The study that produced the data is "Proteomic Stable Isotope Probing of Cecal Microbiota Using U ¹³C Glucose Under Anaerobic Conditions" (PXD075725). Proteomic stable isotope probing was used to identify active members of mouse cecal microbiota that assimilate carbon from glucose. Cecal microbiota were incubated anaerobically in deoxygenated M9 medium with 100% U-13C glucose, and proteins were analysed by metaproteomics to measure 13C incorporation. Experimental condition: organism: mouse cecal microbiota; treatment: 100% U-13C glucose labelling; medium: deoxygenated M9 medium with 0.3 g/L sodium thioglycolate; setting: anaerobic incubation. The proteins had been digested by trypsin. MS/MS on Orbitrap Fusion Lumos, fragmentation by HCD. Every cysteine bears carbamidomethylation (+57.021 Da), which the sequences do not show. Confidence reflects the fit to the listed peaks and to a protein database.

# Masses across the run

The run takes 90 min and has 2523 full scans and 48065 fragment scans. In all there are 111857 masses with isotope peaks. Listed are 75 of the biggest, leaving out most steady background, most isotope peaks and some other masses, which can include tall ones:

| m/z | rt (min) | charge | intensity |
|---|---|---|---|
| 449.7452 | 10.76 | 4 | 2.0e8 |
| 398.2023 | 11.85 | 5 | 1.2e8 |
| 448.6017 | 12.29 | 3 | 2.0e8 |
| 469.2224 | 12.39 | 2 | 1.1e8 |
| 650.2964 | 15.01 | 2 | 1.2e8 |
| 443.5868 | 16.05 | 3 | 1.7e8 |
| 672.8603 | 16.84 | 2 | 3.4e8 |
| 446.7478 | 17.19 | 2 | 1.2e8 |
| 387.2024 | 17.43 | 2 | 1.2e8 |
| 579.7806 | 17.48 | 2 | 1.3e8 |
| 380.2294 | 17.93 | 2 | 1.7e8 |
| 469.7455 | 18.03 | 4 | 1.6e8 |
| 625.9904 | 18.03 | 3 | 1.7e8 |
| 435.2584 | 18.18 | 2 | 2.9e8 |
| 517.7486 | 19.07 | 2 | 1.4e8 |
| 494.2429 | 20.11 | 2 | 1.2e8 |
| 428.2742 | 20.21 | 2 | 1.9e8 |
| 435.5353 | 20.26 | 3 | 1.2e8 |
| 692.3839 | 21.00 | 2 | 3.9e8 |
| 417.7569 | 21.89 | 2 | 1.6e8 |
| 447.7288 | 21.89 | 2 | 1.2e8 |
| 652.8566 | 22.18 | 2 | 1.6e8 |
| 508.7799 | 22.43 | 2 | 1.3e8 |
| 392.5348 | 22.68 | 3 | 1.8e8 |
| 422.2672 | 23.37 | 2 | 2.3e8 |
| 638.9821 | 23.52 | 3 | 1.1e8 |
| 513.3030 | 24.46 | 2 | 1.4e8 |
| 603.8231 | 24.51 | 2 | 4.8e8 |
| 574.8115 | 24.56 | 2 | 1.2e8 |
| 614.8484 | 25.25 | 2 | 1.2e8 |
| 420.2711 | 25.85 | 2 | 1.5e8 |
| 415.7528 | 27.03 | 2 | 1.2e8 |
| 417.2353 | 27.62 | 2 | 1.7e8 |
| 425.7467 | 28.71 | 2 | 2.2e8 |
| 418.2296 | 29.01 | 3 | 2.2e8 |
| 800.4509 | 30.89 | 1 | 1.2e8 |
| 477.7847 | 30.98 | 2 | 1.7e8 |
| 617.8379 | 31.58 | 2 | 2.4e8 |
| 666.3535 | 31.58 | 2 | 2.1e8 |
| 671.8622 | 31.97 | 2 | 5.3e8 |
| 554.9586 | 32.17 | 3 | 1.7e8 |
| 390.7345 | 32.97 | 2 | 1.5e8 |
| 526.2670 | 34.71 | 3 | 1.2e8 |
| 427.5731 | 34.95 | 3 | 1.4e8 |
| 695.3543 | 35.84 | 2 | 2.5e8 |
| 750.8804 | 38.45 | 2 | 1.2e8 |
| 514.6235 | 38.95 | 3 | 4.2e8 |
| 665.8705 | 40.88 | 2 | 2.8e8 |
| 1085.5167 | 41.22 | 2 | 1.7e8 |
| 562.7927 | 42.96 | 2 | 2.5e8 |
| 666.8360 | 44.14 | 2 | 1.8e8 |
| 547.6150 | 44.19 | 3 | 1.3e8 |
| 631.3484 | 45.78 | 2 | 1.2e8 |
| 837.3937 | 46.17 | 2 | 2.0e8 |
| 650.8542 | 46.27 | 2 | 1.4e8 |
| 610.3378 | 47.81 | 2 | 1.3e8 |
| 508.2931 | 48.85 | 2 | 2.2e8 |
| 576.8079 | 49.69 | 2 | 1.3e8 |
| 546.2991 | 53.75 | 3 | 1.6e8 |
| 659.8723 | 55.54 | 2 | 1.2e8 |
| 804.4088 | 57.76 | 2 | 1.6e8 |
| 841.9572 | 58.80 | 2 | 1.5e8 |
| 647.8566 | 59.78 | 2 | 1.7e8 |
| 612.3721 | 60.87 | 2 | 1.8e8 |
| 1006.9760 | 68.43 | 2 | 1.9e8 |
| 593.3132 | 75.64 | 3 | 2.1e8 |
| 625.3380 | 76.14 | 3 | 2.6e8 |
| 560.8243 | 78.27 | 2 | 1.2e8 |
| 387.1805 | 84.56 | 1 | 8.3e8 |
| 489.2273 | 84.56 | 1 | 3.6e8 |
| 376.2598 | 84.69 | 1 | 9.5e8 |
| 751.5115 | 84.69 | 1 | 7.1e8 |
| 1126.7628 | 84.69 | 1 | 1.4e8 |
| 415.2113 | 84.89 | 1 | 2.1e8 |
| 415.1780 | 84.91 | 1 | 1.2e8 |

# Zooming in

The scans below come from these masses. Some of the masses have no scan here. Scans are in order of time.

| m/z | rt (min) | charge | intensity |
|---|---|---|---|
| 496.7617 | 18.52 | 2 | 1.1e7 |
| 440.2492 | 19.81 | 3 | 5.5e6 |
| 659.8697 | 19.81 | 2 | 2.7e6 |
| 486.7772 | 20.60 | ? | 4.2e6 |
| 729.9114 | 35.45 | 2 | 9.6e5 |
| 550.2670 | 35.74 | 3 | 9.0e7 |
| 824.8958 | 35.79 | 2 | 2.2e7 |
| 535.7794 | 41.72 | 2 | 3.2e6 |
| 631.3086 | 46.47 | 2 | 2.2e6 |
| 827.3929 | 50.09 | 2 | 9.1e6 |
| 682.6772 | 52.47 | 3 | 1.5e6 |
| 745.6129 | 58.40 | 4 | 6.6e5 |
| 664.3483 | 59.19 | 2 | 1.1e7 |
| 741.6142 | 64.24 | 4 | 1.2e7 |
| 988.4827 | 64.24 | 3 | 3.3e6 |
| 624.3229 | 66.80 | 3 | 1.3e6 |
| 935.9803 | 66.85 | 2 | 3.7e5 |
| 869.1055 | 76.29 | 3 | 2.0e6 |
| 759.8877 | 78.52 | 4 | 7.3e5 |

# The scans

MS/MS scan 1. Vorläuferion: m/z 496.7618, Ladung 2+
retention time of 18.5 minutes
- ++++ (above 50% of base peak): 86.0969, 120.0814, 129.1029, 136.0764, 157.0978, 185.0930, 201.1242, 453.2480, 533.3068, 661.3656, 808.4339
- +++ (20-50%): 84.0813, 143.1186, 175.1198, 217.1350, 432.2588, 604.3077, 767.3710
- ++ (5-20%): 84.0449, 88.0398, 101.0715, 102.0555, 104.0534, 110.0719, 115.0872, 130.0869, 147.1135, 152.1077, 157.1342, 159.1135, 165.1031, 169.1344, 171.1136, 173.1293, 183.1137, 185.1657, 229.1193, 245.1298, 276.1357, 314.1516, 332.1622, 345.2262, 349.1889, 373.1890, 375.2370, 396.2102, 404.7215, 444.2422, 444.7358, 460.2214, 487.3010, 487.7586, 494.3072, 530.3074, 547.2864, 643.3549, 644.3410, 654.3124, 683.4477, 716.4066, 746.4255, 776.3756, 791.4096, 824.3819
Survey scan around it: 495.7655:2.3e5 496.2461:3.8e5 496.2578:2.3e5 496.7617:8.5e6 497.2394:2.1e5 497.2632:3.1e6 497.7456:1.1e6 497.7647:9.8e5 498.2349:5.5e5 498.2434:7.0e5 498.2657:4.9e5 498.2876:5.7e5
Assignments:
175.12,y1 +R
345.23,y3 +GI
432.26,y4 +S
533.31,y5 +T
661.37,y6 +Q
808.43,y7 +F
404.72,y7^2+
453.25,y8^2+ +P
185.09,b2 +SP
332.16,b3 +F
460.22,b4 +Q
643.35,y6-18
644.34,y6-17
791.41,y7-17
396.21,y7-17^2+
444.24,y8-18^2+
444.74,y8-17^2+
314.15,b3-18
157.10,a2
487.76,precursor-18^2+
143.12,int(GI-28)
171.11,int(GI)
217.14,int(PF-28)
245.13,int(PF)
276.14,int(FQ)
373.19,int(PFQ)
84.04,imm Q-17
86.10,imm L/I
101.07,imm Q
120.08,imm F
Suggested sequence: SPFQTSGIR
ID confidence: confident

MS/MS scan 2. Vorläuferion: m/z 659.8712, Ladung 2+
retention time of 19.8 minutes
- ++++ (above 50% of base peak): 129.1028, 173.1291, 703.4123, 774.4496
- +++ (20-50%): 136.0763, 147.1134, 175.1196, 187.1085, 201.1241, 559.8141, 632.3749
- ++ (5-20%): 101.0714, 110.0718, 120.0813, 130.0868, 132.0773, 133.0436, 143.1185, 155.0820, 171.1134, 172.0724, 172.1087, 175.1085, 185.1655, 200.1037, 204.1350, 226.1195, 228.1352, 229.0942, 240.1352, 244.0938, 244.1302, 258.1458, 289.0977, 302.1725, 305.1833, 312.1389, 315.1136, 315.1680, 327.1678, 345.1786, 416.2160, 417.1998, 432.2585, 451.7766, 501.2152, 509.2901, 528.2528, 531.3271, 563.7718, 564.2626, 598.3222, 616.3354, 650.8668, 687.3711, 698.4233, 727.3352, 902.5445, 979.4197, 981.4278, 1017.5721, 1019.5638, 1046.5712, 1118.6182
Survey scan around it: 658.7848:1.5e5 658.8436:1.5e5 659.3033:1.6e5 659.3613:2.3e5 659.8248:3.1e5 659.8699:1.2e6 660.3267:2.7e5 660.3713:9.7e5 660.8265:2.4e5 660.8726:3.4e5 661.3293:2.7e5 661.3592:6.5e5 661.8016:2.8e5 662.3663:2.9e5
Assignments:
175.12,y1 +R
432.26,y4 +TGV
531.33,y5 +V
632.37,y6 +T
703.41,y7 +A
774.45,y8 +A
902.54,y9 +K
451.78,y9^2+
1017.57,y10 +D
509.29,y10^2+
1118.62,y11 +T
559.81,y11^2+
201.12,b2 +SL
302.17,b3 +T
417.20,b4 +D
616.34,b6 +KA
687.37,b7 +A
598.32,b6-18
173.13,a2
650.87,precursor-18^2+
240.14,int(VTG-18)
244.13,int(DK)
258.15,int(VTG)
315.17,int(DKA)
327.17,int(TDK-18)
345.18,int(TDK)
416.22,int(TDKA)
Suggested sequence: SLTDKAATVTGVR
ID confidence: confident

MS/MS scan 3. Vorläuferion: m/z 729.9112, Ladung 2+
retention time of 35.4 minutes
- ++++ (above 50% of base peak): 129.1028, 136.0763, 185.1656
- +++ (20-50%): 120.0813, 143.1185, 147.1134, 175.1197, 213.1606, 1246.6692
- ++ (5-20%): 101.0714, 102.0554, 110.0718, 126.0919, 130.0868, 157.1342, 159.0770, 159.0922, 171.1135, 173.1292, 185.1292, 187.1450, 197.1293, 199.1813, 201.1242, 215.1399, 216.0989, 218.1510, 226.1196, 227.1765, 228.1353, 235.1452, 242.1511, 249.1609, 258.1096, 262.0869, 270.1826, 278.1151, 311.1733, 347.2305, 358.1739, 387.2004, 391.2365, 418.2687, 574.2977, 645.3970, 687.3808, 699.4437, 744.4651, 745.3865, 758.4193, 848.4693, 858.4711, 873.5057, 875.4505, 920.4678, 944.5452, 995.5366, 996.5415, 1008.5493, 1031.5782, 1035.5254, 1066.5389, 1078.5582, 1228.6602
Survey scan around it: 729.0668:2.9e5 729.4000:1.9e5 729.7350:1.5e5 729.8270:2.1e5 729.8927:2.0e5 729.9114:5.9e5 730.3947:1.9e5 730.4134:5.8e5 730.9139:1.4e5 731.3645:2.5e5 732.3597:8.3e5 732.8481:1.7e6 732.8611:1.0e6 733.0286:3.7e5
Assignments:
147.11,y1 +K
347.23,y3 +TV
418.27,y4 +A
645.40,y6 +NL
744.47,y7 +V
873.51,y8 +E
944.55,y9 +A
1031.58,y10 +S
1246.67,y13 +GGT
213.16,b2 +VI
270.18,b3 +G
129.10,y1-18
130.09,y1-17
1228.66,y13-18
185.17,a2
216.10,int(GGT)
228.14,int(IGG)
102.06,imm E
Suggested sequence: VIGGTSAEVNLATVK
ID confidence: confident

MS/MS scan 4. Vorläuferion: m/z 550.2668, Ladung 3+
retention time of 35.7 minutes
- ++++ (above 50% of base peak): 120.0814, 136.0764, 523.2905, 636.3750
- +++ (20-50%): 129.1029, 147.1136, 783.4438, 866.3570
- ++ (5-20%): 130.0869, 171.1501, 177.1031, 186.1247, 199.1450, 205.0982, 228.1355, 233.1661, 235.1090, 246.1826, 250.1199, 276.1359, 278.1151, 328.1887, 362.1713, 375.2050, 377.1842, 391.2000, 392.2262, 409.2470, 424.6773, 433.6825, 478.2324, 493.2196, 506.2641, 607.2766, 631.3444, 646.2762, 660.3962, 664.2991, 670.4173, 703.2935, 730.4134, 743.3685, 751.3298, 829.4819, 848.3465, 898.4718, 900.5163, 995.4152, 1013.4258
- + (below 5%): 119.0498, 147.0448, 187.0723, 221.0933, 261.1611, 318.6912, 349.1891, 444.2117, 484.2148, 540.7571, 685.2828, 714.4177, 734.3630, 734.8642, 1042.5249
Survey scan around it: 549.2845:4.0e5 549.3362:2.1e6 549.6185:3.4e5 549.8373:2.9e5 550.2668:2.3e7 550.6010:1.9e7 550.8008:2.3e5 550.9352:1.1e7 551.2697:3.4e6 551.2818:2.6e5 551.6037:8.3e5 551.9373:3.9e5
Assignments:
147.11,y1 +K
246.18,y2 +V
409.25,y3 +Y
523.29,y4 +N
636.38,y5 +I
318.69,y5^2+
783.44,y6 +F
392.23,y6^2+
898.47,y7 +D
1042.52,y9 +GS
743.37,y13^2+
221.09,b2 +YG
349.19,b3 +K
478.23,b4 +E
607.28,b5 +E
664.30,b6 +G
751.33,b7 +S
866.36,b8 +D
433.68,b8^2+
1013.43,b9 +F
129.10,y1-18
130.09,y1-17
506.26,y4-17
734.36,y13-18^2+
848.35,b8-18
424.68,b8-18^2+
995.42,b9-18
186.12,int(GK)
187.07,int(EG)
228.14,int(IN)
233.17,int(FI-28)
250.12,int(NY-28)
261.16,int(FI)
278.12,int(NY)
375.21,int(FIN)
377.18,int(NYV)
391.20,int(INY)
444.21,int(GKEE)
120.08,imm F
136.08,imm Y
734.86,y13-18^2+ isotope
Suggested sequence: YGKEEGSDFINYVK
ID confidence: confident

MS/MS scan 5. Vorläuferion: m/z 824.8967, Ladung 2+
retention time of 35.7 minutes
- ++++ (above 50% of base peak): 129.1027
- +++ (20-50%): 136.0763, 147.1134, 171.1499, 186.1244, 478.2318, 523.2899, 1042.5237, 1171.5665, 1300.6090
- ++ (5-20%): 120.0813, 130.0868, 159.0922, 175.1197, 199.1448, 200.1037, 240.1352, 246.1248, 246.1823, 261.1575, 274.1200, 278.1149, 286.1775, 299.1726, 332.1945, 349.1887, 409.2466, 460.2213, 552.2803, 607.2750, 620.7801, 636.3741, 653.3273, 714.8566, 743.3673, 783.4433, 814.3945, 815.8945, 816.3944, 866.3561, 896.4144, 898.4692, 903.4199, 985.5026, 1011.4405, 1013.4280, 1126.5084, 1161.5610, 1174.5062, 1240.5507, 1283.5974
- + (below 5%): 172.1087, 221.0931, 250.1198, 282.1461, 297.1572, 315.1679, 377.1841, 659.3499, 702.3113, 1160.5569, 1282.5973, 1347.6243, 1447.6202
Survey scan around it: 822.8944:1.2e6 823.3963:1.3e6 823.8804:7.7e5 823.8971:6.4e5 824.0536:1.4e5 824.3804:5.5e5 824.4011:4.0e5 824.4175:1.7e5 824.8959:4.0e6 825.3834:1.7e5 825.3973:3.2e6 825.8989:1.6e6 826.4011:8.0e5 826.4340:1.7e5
Same neutral mass as scan 4, at another charge and at about the same time. Recurring here: scan 4's y2, y3, y4, y5, y6, y7, y9 and y13^2+.
Assignments:
147.11,y1 +K
246.18,y2 +V
409.25,y3 +Y
523.29,y4 +N
636.37,y5 +I
783.44,y6 +F
898.47,y7 +D
985.50,y8 +S
1042.52,y9 +G
1171.57,y10 +E
1300.61,y11 +E
714.86,y12^2+ +K
743.37,y13^2+ +G
221.09,b2 +YG
349.19,b3 +K
478.23,b4 +E
607.28,b5 +E
866.36,b8 +GSD
1013.43,b9 +F
1126.51,b10 +I
1240.55,b11 +N
620.78,b11^2+
702.31,b12^2+ +Y
129.10,y1-18
130.09,y1-17
1282.60,y11-18
460.22,b4-18
815.89,precursor-18^2+
186.12,int(GK)
250.12,int(NY-28)
278.11,int(NY)
297.16,int(GKE-18)
315.17,int(GKE)
377.18,int(NYV)
120.08,imm F
136.08,imm Y
816.39,precursor-18^2+ isotope
1283.60,y11-18 isotope
Suggested sequence: YGKEEGSDFINYVK
ID confidence: confident

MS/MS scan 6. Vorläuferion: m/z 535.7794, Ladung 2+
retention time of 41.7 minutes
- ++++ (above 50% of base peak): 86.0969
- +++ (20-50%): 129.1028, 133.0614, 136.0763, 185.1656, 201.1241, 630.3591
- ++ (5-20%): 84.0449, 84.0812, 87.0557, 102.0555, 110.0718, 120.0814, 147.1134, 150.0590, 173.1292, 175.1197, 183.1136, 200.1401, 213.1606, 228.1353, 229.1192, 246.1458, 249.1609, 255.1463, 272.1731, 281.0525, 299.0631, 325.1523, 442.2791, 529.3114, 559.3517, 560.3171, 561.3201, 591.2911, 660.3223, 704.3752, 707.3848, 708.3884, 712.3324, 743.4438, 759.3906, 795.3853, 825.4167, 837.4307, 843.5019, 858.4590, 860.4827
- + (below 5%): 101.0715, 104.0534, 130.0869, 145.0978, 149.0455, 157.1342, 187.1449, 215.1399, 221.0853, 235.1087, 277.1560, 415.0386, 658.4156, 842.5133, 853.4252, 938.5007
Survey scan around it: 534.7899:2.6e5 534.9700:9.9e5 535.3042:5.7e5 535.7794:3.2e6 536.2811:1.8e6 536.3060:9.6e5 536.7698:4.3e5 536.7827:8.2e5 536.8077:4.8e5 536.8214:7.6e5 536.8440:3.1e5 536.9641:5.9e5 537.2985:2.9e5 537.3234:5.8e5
Assignments:
133.06,y1 +N
246.15,y2 +I
712.33,b6
825.42,b7 +I
938.50,b8 +I
228.14,y2-18
229.12,y2-17
84.08,imm K-17
86.10,imm L/I
87.06,imm N
120.08,imm F
136.08,imm Y
Suggested sequence: KYTGFDIIN
ID confidence: probable

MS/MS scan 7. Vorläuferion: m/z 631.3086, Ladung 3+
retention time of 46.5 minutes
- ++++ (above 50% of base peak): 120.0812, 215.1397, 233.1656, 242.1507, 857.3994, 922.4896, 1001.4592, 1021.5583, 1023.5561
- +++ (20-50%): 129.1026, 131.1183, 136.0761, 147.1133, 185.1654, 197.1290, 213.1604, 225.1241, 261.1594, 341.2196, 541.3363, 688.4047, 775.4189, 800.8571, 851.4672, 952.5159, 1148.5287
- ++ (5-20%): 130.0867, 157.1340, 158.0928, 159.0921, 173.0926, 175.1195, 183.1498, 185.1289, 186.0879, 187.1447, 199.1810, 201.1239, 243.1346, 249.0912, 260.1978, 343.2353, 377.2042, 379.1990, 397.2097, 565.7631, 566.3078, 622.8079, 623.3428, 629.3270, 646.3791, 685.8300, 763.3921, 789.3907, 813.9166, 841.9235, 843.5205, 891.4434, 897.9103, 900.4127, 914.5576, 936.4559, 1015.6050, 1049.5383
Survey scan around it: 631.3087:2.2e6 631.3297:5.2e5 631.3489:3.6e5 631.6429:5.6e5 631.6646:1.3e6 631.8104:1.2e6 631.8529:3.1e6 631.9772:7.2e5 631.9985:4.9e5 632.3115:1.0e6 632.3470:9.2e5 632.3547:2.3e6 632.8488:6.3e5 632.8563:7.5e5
Assignments: no assignments
Suggested sequence: not identified
Some peaks fit a peptide that may have been co-isolated: IQVFEGVITEK (2+, m/z 631.85): y1 147.11, b2 242.15, b3 341.22, y3 377.20, y6 646.38, y7 775.42, y8 922.49, y9 1021.56

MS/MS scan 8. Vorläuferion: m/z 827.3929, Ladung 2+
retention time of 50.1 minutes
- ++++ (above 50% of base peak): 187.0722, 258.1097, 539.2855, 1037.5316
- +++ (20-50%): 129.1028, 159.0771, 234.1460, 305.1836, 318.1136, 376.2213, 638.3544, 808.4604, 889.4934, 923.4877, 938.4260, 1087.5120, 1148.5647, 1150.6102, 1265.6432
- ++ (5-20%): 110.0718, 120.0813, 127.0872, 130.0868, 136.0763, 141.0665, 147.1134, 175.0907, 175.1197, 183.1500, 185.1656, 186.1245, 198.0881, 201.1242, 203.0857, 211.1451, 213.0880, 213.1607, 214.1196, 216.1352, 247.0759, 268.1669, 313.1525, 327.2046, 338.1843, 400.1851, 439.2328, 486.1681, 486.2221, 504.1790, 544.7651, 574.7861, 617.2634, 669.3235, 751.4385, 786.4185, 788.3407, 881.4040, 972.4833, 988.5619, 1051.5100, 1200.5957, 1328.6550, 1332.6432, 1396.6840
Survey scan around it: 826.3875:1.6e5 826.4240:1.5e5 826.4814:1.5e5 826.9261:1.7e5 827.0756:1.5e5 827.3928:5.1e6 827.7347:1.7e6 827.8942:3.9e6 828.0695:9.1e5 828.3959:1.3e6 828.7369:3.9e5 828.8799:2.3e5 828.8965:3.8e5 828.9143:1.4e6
Assignments:
147.11,y1 +K
234.15,y2 +S
305.18,y3 +A
376.22,y4 +A
539.29,y5 +Y
638.35,y6 +V
751.44,y7 +L
808.46,y8 +G
923.49,y9 +D
1037.53,y10 +N
1150.61,y11 +L
1265.64,y12 +D
1396.68,y13 +M
187.07,b2 +GE
258.11,b3 +A
504.18,b5 +MD
617.26,b6 +L
129.10,y1-18
130.09,y1-17
216.14,y2-18
486.17,b5-18
159.08,a2
175.09,int(AM-28)
185.17,int(LV-28)
203.09,int(AM)
213.16,int(LV)
247.08,int(MD)
318.11,int(AMD)
400.19,int(LNDG)
136.08,imm Y
Suggested sequence: GEAMDLNDGLVYAASK
ID confidence: confident

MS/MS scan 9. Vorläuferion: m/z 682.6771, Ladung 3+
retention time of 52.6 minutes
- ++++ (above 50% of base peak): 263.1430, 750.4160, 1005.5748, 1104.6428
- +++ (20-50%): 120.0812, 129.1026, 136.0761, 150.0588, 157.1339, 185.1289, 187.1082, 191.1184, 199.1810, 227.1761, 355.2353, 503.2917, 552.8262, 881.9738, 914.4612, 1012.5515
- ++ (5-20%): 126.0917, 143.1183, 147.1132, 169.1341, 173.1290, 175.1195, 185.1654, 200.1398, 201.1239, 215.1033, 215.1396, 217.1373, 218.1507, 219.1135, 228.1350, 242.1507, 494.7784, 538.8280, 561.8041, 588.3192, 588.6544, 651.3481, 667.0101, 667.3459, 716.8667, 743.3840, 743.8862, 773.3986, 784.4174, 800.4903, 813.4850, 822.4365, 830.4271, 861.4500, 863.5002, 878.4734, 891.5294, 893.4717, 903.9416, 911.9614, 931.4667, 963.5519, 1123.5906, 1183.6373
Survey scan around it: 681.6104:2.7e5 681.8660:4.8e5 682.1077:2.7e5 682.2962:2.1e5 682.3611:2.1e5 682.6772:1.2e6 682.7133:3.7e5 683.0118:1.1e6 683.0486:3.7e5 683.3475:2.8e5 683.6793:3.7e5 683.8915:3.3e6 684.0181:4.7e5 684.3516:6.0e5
Assignments: no assignments
Suggested sequence: unassigned

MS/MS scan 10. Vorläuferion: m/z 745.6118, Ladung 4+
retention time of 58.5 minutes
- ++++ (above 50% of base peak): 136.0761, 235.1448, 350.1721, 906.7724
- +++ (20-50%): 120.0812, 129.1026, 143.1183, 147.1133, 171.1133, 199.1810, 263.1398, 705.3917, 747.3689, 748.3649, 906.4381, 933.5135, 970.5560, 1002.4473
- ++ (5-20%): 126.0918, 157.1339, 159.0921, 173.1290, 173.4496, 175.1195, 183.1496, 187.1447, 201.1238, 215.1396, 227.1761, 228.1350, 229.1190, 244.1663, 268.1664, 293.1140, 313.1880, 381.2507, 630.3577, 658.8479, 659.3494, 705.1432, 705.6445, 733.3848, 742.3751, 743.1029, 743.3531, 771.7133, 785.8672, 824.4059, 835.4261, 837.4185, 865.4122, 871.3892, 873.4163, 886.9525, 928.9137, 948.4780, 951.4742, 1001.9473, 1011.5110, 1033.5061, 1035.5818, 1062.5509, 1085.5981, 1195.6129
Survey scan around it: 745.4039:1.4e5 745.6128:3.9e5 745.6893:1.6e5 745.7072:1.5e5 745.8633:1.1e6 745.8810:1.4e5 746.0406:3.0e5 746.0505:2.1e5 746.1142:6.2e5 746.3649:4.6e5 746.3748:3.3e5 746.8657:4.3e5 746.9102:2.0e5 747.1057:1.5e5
Assignments:
147.11,y1 +K
1035.58,y9
1195.61,y10 +C
835.43,y14^2+
771.71,y20^3+
824.41,y22^3+ +SA
873.42,y23^3+ +M[Oxidation]
906.44,y24^3+ +V
263.14,b2 +YV
129.10,y1-18
235.14,a2
313.19,int(PSK)
120.08,imm F
136.08,imm Y
906.77,y24^3+ isotope
Suggested sequence: YVVM[Oxidation]SAPSKDDTPMFVCGVNLDKYVK
ID confidence: likely
Competing matches: YVVMSAPSKDDTPM[Oxidation]FVCGVNLDKYVK (unlikely)

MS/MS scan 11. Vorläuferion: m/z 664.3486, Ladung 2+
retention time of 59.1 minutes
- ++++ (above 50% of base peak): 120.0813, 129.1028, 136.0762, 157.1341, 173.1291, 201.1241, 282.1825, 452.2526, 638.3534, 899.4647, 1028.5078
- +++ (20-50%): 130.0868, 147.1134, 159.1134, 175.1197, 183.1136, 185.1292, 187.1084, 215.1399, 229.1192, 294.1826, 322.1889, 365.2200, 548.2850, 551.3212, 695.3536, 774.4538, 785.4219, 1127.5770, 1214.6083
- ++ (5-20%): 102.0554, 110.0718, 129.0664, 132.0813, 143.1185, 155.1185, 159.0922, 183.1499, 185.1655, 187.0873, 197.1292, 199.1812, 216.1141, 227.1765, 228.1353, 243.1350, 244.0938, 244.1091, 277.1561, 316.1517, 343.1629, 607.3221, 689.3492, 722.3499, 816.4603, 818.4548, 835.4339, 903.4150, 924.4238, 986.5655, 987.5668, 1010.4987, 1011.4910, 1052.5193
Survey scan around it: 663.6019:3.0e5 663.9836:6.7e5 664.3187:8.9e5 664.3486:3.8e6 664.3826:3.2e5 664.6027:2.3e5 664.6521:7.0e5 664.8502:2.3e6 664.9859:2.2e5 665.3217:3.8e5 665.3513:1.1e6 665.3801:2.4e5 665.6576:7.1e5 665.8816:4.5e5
Assignments:
147.11,y1 +K
294.18,y2 +F
365.22,y3 +A
452.25,y4 +S
551.32,y5 +V
638.35,y6 +S
785.42,y7 +F
899.46,y8 +N
1028.51,y9 +E
1127.58,y10 +V
1214.61,y11 +S
201.12,b2 +LS
129.10,y1-18
130.09,y1-17
277.16,y2-17
1010.50,y9-18
1011.49,y9-17
183.11,b2-18
282.18,b3-18
173.13,a2
159.11,int(SV-28)
187.11,int(SV)
229.12,int(VE)
244.09,int(EN)
316.15,int(SVE)
343.16,int(VEN)
102.06,imm E
120.08,imm F
Suggested sequence: LSVENFSVSAFK
ID confidence: confident
Looks chimeric with: ALECYTSIKNDFPEFR (3+, m/z 663.98): y1 175.12, b2 185.13, y2 322.19, y4 548.29, y5 695.35, y7 924.42, y8 1052.52

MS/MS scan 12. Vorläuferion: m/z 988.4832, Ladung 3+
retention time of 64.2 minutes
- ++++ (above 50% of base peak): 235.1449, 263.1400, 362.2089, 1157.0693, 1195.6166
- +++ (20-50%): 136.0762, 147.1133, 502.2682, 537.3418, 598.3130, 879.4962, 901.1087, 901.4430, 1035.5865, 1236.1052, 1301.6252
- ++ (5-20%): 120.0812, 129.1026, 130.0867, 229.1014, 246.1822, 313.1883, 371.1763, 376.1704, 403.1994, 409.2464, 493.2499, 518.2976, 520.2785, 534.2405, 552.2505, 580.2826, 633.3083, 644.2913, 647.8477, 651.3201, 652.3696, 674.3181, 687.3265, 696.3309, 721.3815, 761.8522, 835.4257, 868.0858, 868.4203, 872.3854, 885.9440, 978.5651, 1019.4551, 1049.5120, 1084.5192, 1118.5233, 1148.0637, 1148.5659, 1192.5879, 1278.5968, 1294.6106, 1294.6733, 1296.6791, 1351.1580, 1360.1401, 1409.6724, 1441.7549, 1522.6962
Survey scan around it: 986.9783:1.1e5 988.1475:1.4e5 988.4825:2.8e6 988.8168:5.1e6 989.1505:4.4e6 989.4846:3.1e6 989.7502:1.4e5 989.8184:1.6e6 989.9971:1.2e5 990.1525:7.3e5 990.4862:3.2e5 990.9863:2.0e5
Assignments:
147.11,y1 +K
246.18,y2 +V
409.25,y3 +Y
537.34,y4 +K
652.37,y5 +D
879.50,y7 +NL
978.57,y8 +V
1035.59,y9 +G
518.30,y9^2+
1195.62,y10 +C
598.31,y10^2+
647.85,y11^2+ +V
1441.75,y12 +F
721.38,y12^2+
835.43,y14^2+ +PM
885.94,y15^2+ +T
1157.07,y20^2+
1192.59,y21^2+ +A
1236.11,y22^2+ +S
1301.63,y23^2+ +M
868.09,y23^3+
1351.16,y24^2+ +V
901.11,y24^3+
263.14,b2 +YV
362.21,b3 +V
493.25,b4 +M
580.28,b5 +S
651.32,b6 +A
1294.61,b12
696.33,b13^2+ +P
1522.70,b14 +M
761.85,b14^2+
129.10,y1-18
130.09,y1-17
1148.06,y20-18^2+
1148.57,y20-17^2+
633.31,b6-18
687.33,b13-18^2+
235.14,a2
229.10,int(PM)
313.19,int(PSK)
376.17,int(PMF)
520.28,int(LDKY)
644.29,int(PSKDDT)
120.08,imm F
136.08,imm Y
868.42,y23^3+ isotope
901.44,y24^3+ isotope
Suggested sequence: YVVMSAPSKDDTPMFVCGVNLDKYVK
ID confidence: confident

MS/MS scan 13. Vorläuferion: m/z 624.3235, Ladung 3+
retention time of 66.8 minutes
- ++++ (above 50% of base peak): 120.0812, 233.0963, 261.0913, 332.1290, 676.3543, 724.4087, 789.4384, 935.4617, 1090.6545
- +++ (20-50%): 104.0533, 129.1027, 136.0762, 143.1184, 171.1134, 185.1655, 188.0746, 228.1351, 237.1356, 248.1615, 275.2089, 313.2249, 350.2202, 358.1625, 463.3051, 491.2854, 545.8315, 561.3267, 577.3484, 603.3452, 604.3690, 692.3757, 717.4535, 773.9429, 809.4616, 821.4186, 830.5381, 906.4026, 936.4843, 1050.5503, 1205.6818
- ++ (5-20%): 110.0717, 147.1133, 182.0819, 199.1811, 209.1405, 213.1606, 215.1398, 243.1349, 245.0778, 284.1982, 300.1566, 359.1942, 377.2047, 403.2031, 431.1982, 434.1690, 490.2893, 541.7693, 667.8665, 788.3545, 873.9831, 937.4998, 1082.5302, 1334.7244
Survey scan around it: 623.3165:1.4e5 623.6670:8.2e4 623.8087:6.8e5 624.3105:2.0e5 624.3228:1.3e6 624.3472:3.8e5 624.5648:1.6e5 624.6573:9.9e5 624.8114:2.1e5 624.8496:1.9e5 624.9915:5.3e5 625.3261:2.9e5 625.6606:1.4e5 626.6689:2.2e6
Assignments:
147.11,y1 +K
248.16,y2 +T
377.20,y3 +E
490.29,y4 +L
561.33,y5 +A
676.35,y6 +D
789.44,y7 +L
1050.55,y9 +NF
237.14,b2 +HV
350.22,b3 +I
463.31,b4 +L
577.35,b5 +N
692.38,b6 +D
821.42,b7 +E
935.46,b8 +N
1082.53,b9 +F
541.77,b9^2+
129.10,y1-18
359.19,y3-18
209.14,a2
300.16,int(LDA)
110.07,imm H
120.08,imm F
Suggested sequence: HVILNDENFLDALETK
ID confidence: confident

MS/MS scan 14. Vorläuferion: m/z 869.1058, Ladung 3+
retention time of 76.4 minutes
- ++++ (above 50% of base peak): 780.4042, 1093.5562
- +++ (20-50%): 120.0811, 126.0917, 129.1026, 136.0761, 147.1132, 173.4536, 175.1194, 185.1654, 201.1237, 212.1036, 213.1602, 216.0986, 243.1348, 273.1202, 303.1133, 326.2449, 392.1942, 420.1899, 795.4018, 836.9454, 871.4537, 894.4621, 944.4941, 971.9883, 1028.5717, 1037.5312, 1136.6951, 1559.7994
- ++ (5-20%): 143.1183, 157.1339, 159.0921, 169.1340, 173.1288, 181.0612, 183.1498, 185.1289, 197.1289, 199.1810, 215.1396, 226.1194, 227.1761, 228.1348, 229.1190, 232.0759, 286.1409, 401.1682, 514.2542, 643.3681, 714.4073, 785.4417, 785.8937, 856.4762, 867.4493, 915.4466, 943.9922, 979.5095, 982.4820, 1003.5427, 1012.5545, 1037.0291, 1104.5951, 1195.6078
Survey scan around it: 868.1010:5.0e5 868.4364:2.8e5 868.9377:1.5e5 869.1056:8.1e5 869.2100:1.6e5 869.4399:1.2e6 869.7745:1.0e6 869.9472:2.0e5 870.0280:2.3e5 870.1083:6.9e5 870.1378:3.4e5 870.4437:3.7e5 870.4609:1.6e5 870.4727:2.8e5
Assignments:
175.12,y1 +R
643.37,y5
714.41,y6 +A
785.44,y7 +A
856.48,y8 +A
1003.54,y9 +F
1104.60,y10 +T
1559.80,y14
780.40,y14^2+
836.95,y15^2+ +I
894.46,y16^2+ +D
943.99,y17^2+ +V
979.51,y18^2+ +A
1037.03,y19^2+ +D
1093.56,y20^2+ +I
1195.61,y22^2+ +GF
216.10,b2 +SQ
273.12,b3 +G
420.19,b4 +F
392.19,a4
286.14,int(DAV)
401.17,int(DAVD)
120.08,imm F
944.49,y17^2+ isotope
1037.53,y19^2+ isotope
Suggested sequence: SQGFIDAVDIPQTETFAAAHLFAR
ID confidence: confident

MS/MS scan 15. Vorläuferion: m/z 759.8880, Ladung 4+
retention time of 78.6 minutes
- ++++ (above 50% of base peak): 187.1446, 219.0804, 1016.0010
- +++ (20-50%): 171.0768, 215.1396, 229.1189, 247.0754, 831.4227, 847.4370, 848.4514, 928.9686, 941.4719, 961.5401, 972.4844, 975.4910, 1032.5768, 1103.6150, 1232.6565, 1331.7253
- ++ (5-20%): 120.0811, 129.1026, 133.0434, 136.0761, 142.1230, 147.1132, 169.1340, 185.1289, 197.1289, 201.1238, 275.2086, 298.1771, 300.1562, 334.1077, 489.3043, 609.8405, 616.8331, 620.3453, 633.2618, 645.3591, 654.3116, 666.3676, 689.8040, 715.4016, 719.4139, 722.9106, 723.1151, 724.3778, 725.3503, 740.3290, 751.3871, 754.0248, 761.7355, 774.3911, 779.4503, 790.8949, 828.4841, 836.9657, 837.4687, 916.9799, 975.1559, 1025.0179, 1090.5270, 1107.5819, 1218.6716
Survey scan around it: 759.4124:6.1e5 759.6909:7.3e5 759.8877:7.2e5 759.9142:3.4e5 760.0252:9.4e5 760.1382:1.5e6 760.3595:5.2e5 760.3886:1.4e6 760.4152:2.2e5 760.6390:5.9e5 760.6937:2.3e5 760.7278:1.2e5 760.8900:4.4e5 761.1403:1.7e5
Assignments: no assignments
Suggested sequence: unknown

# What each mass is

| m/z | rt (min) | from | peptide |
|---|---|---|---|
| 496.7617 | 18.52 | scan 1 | SPFQTSGIR |
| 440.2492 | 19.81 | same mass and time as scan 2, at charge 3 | SLTDKAATVTGVR |
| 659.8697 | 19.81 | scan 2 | SLTDKAATVTGVR |
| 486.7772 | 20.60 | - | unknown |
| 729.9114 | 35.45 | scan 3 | VIGGTSAEVNLATVK |
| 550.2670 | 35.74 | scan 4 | YGKEEGSDFINYVK |
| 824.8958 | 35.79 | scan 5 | YGKEEGSDFINYVK |
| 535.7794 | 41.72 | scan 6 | KYTGFDIIN |
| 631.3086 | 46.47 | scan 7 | unknown |
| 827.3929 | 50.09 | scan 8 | GEAMDLNDGLVYAASK |
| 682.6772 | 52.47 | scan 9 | unknown |
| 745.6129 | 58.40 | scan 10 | YVVM[Oxidation]SAPSKDDTPMFVCGVNLDKYVK (site uncertain) |
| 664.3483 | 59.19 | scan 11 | LSVENFSVSAFK |
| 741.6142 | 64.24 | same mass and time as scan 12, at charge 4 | YVVMSAPSKDDTPMFVCGVNLDKYVK |
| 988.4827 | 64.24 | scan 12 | YVVMSAPSKDDTPMFVCGVNLDKYVK |
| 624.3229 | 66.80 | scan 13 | HVILNDENFLDALETK |
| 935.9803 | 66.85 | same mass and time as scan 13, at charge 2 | HVILNDENFLDALETK |
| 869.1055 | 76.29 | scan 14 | SQGFIDAVDIPQTETFAAAHLFAR |
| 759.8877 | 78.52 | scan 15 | unknown |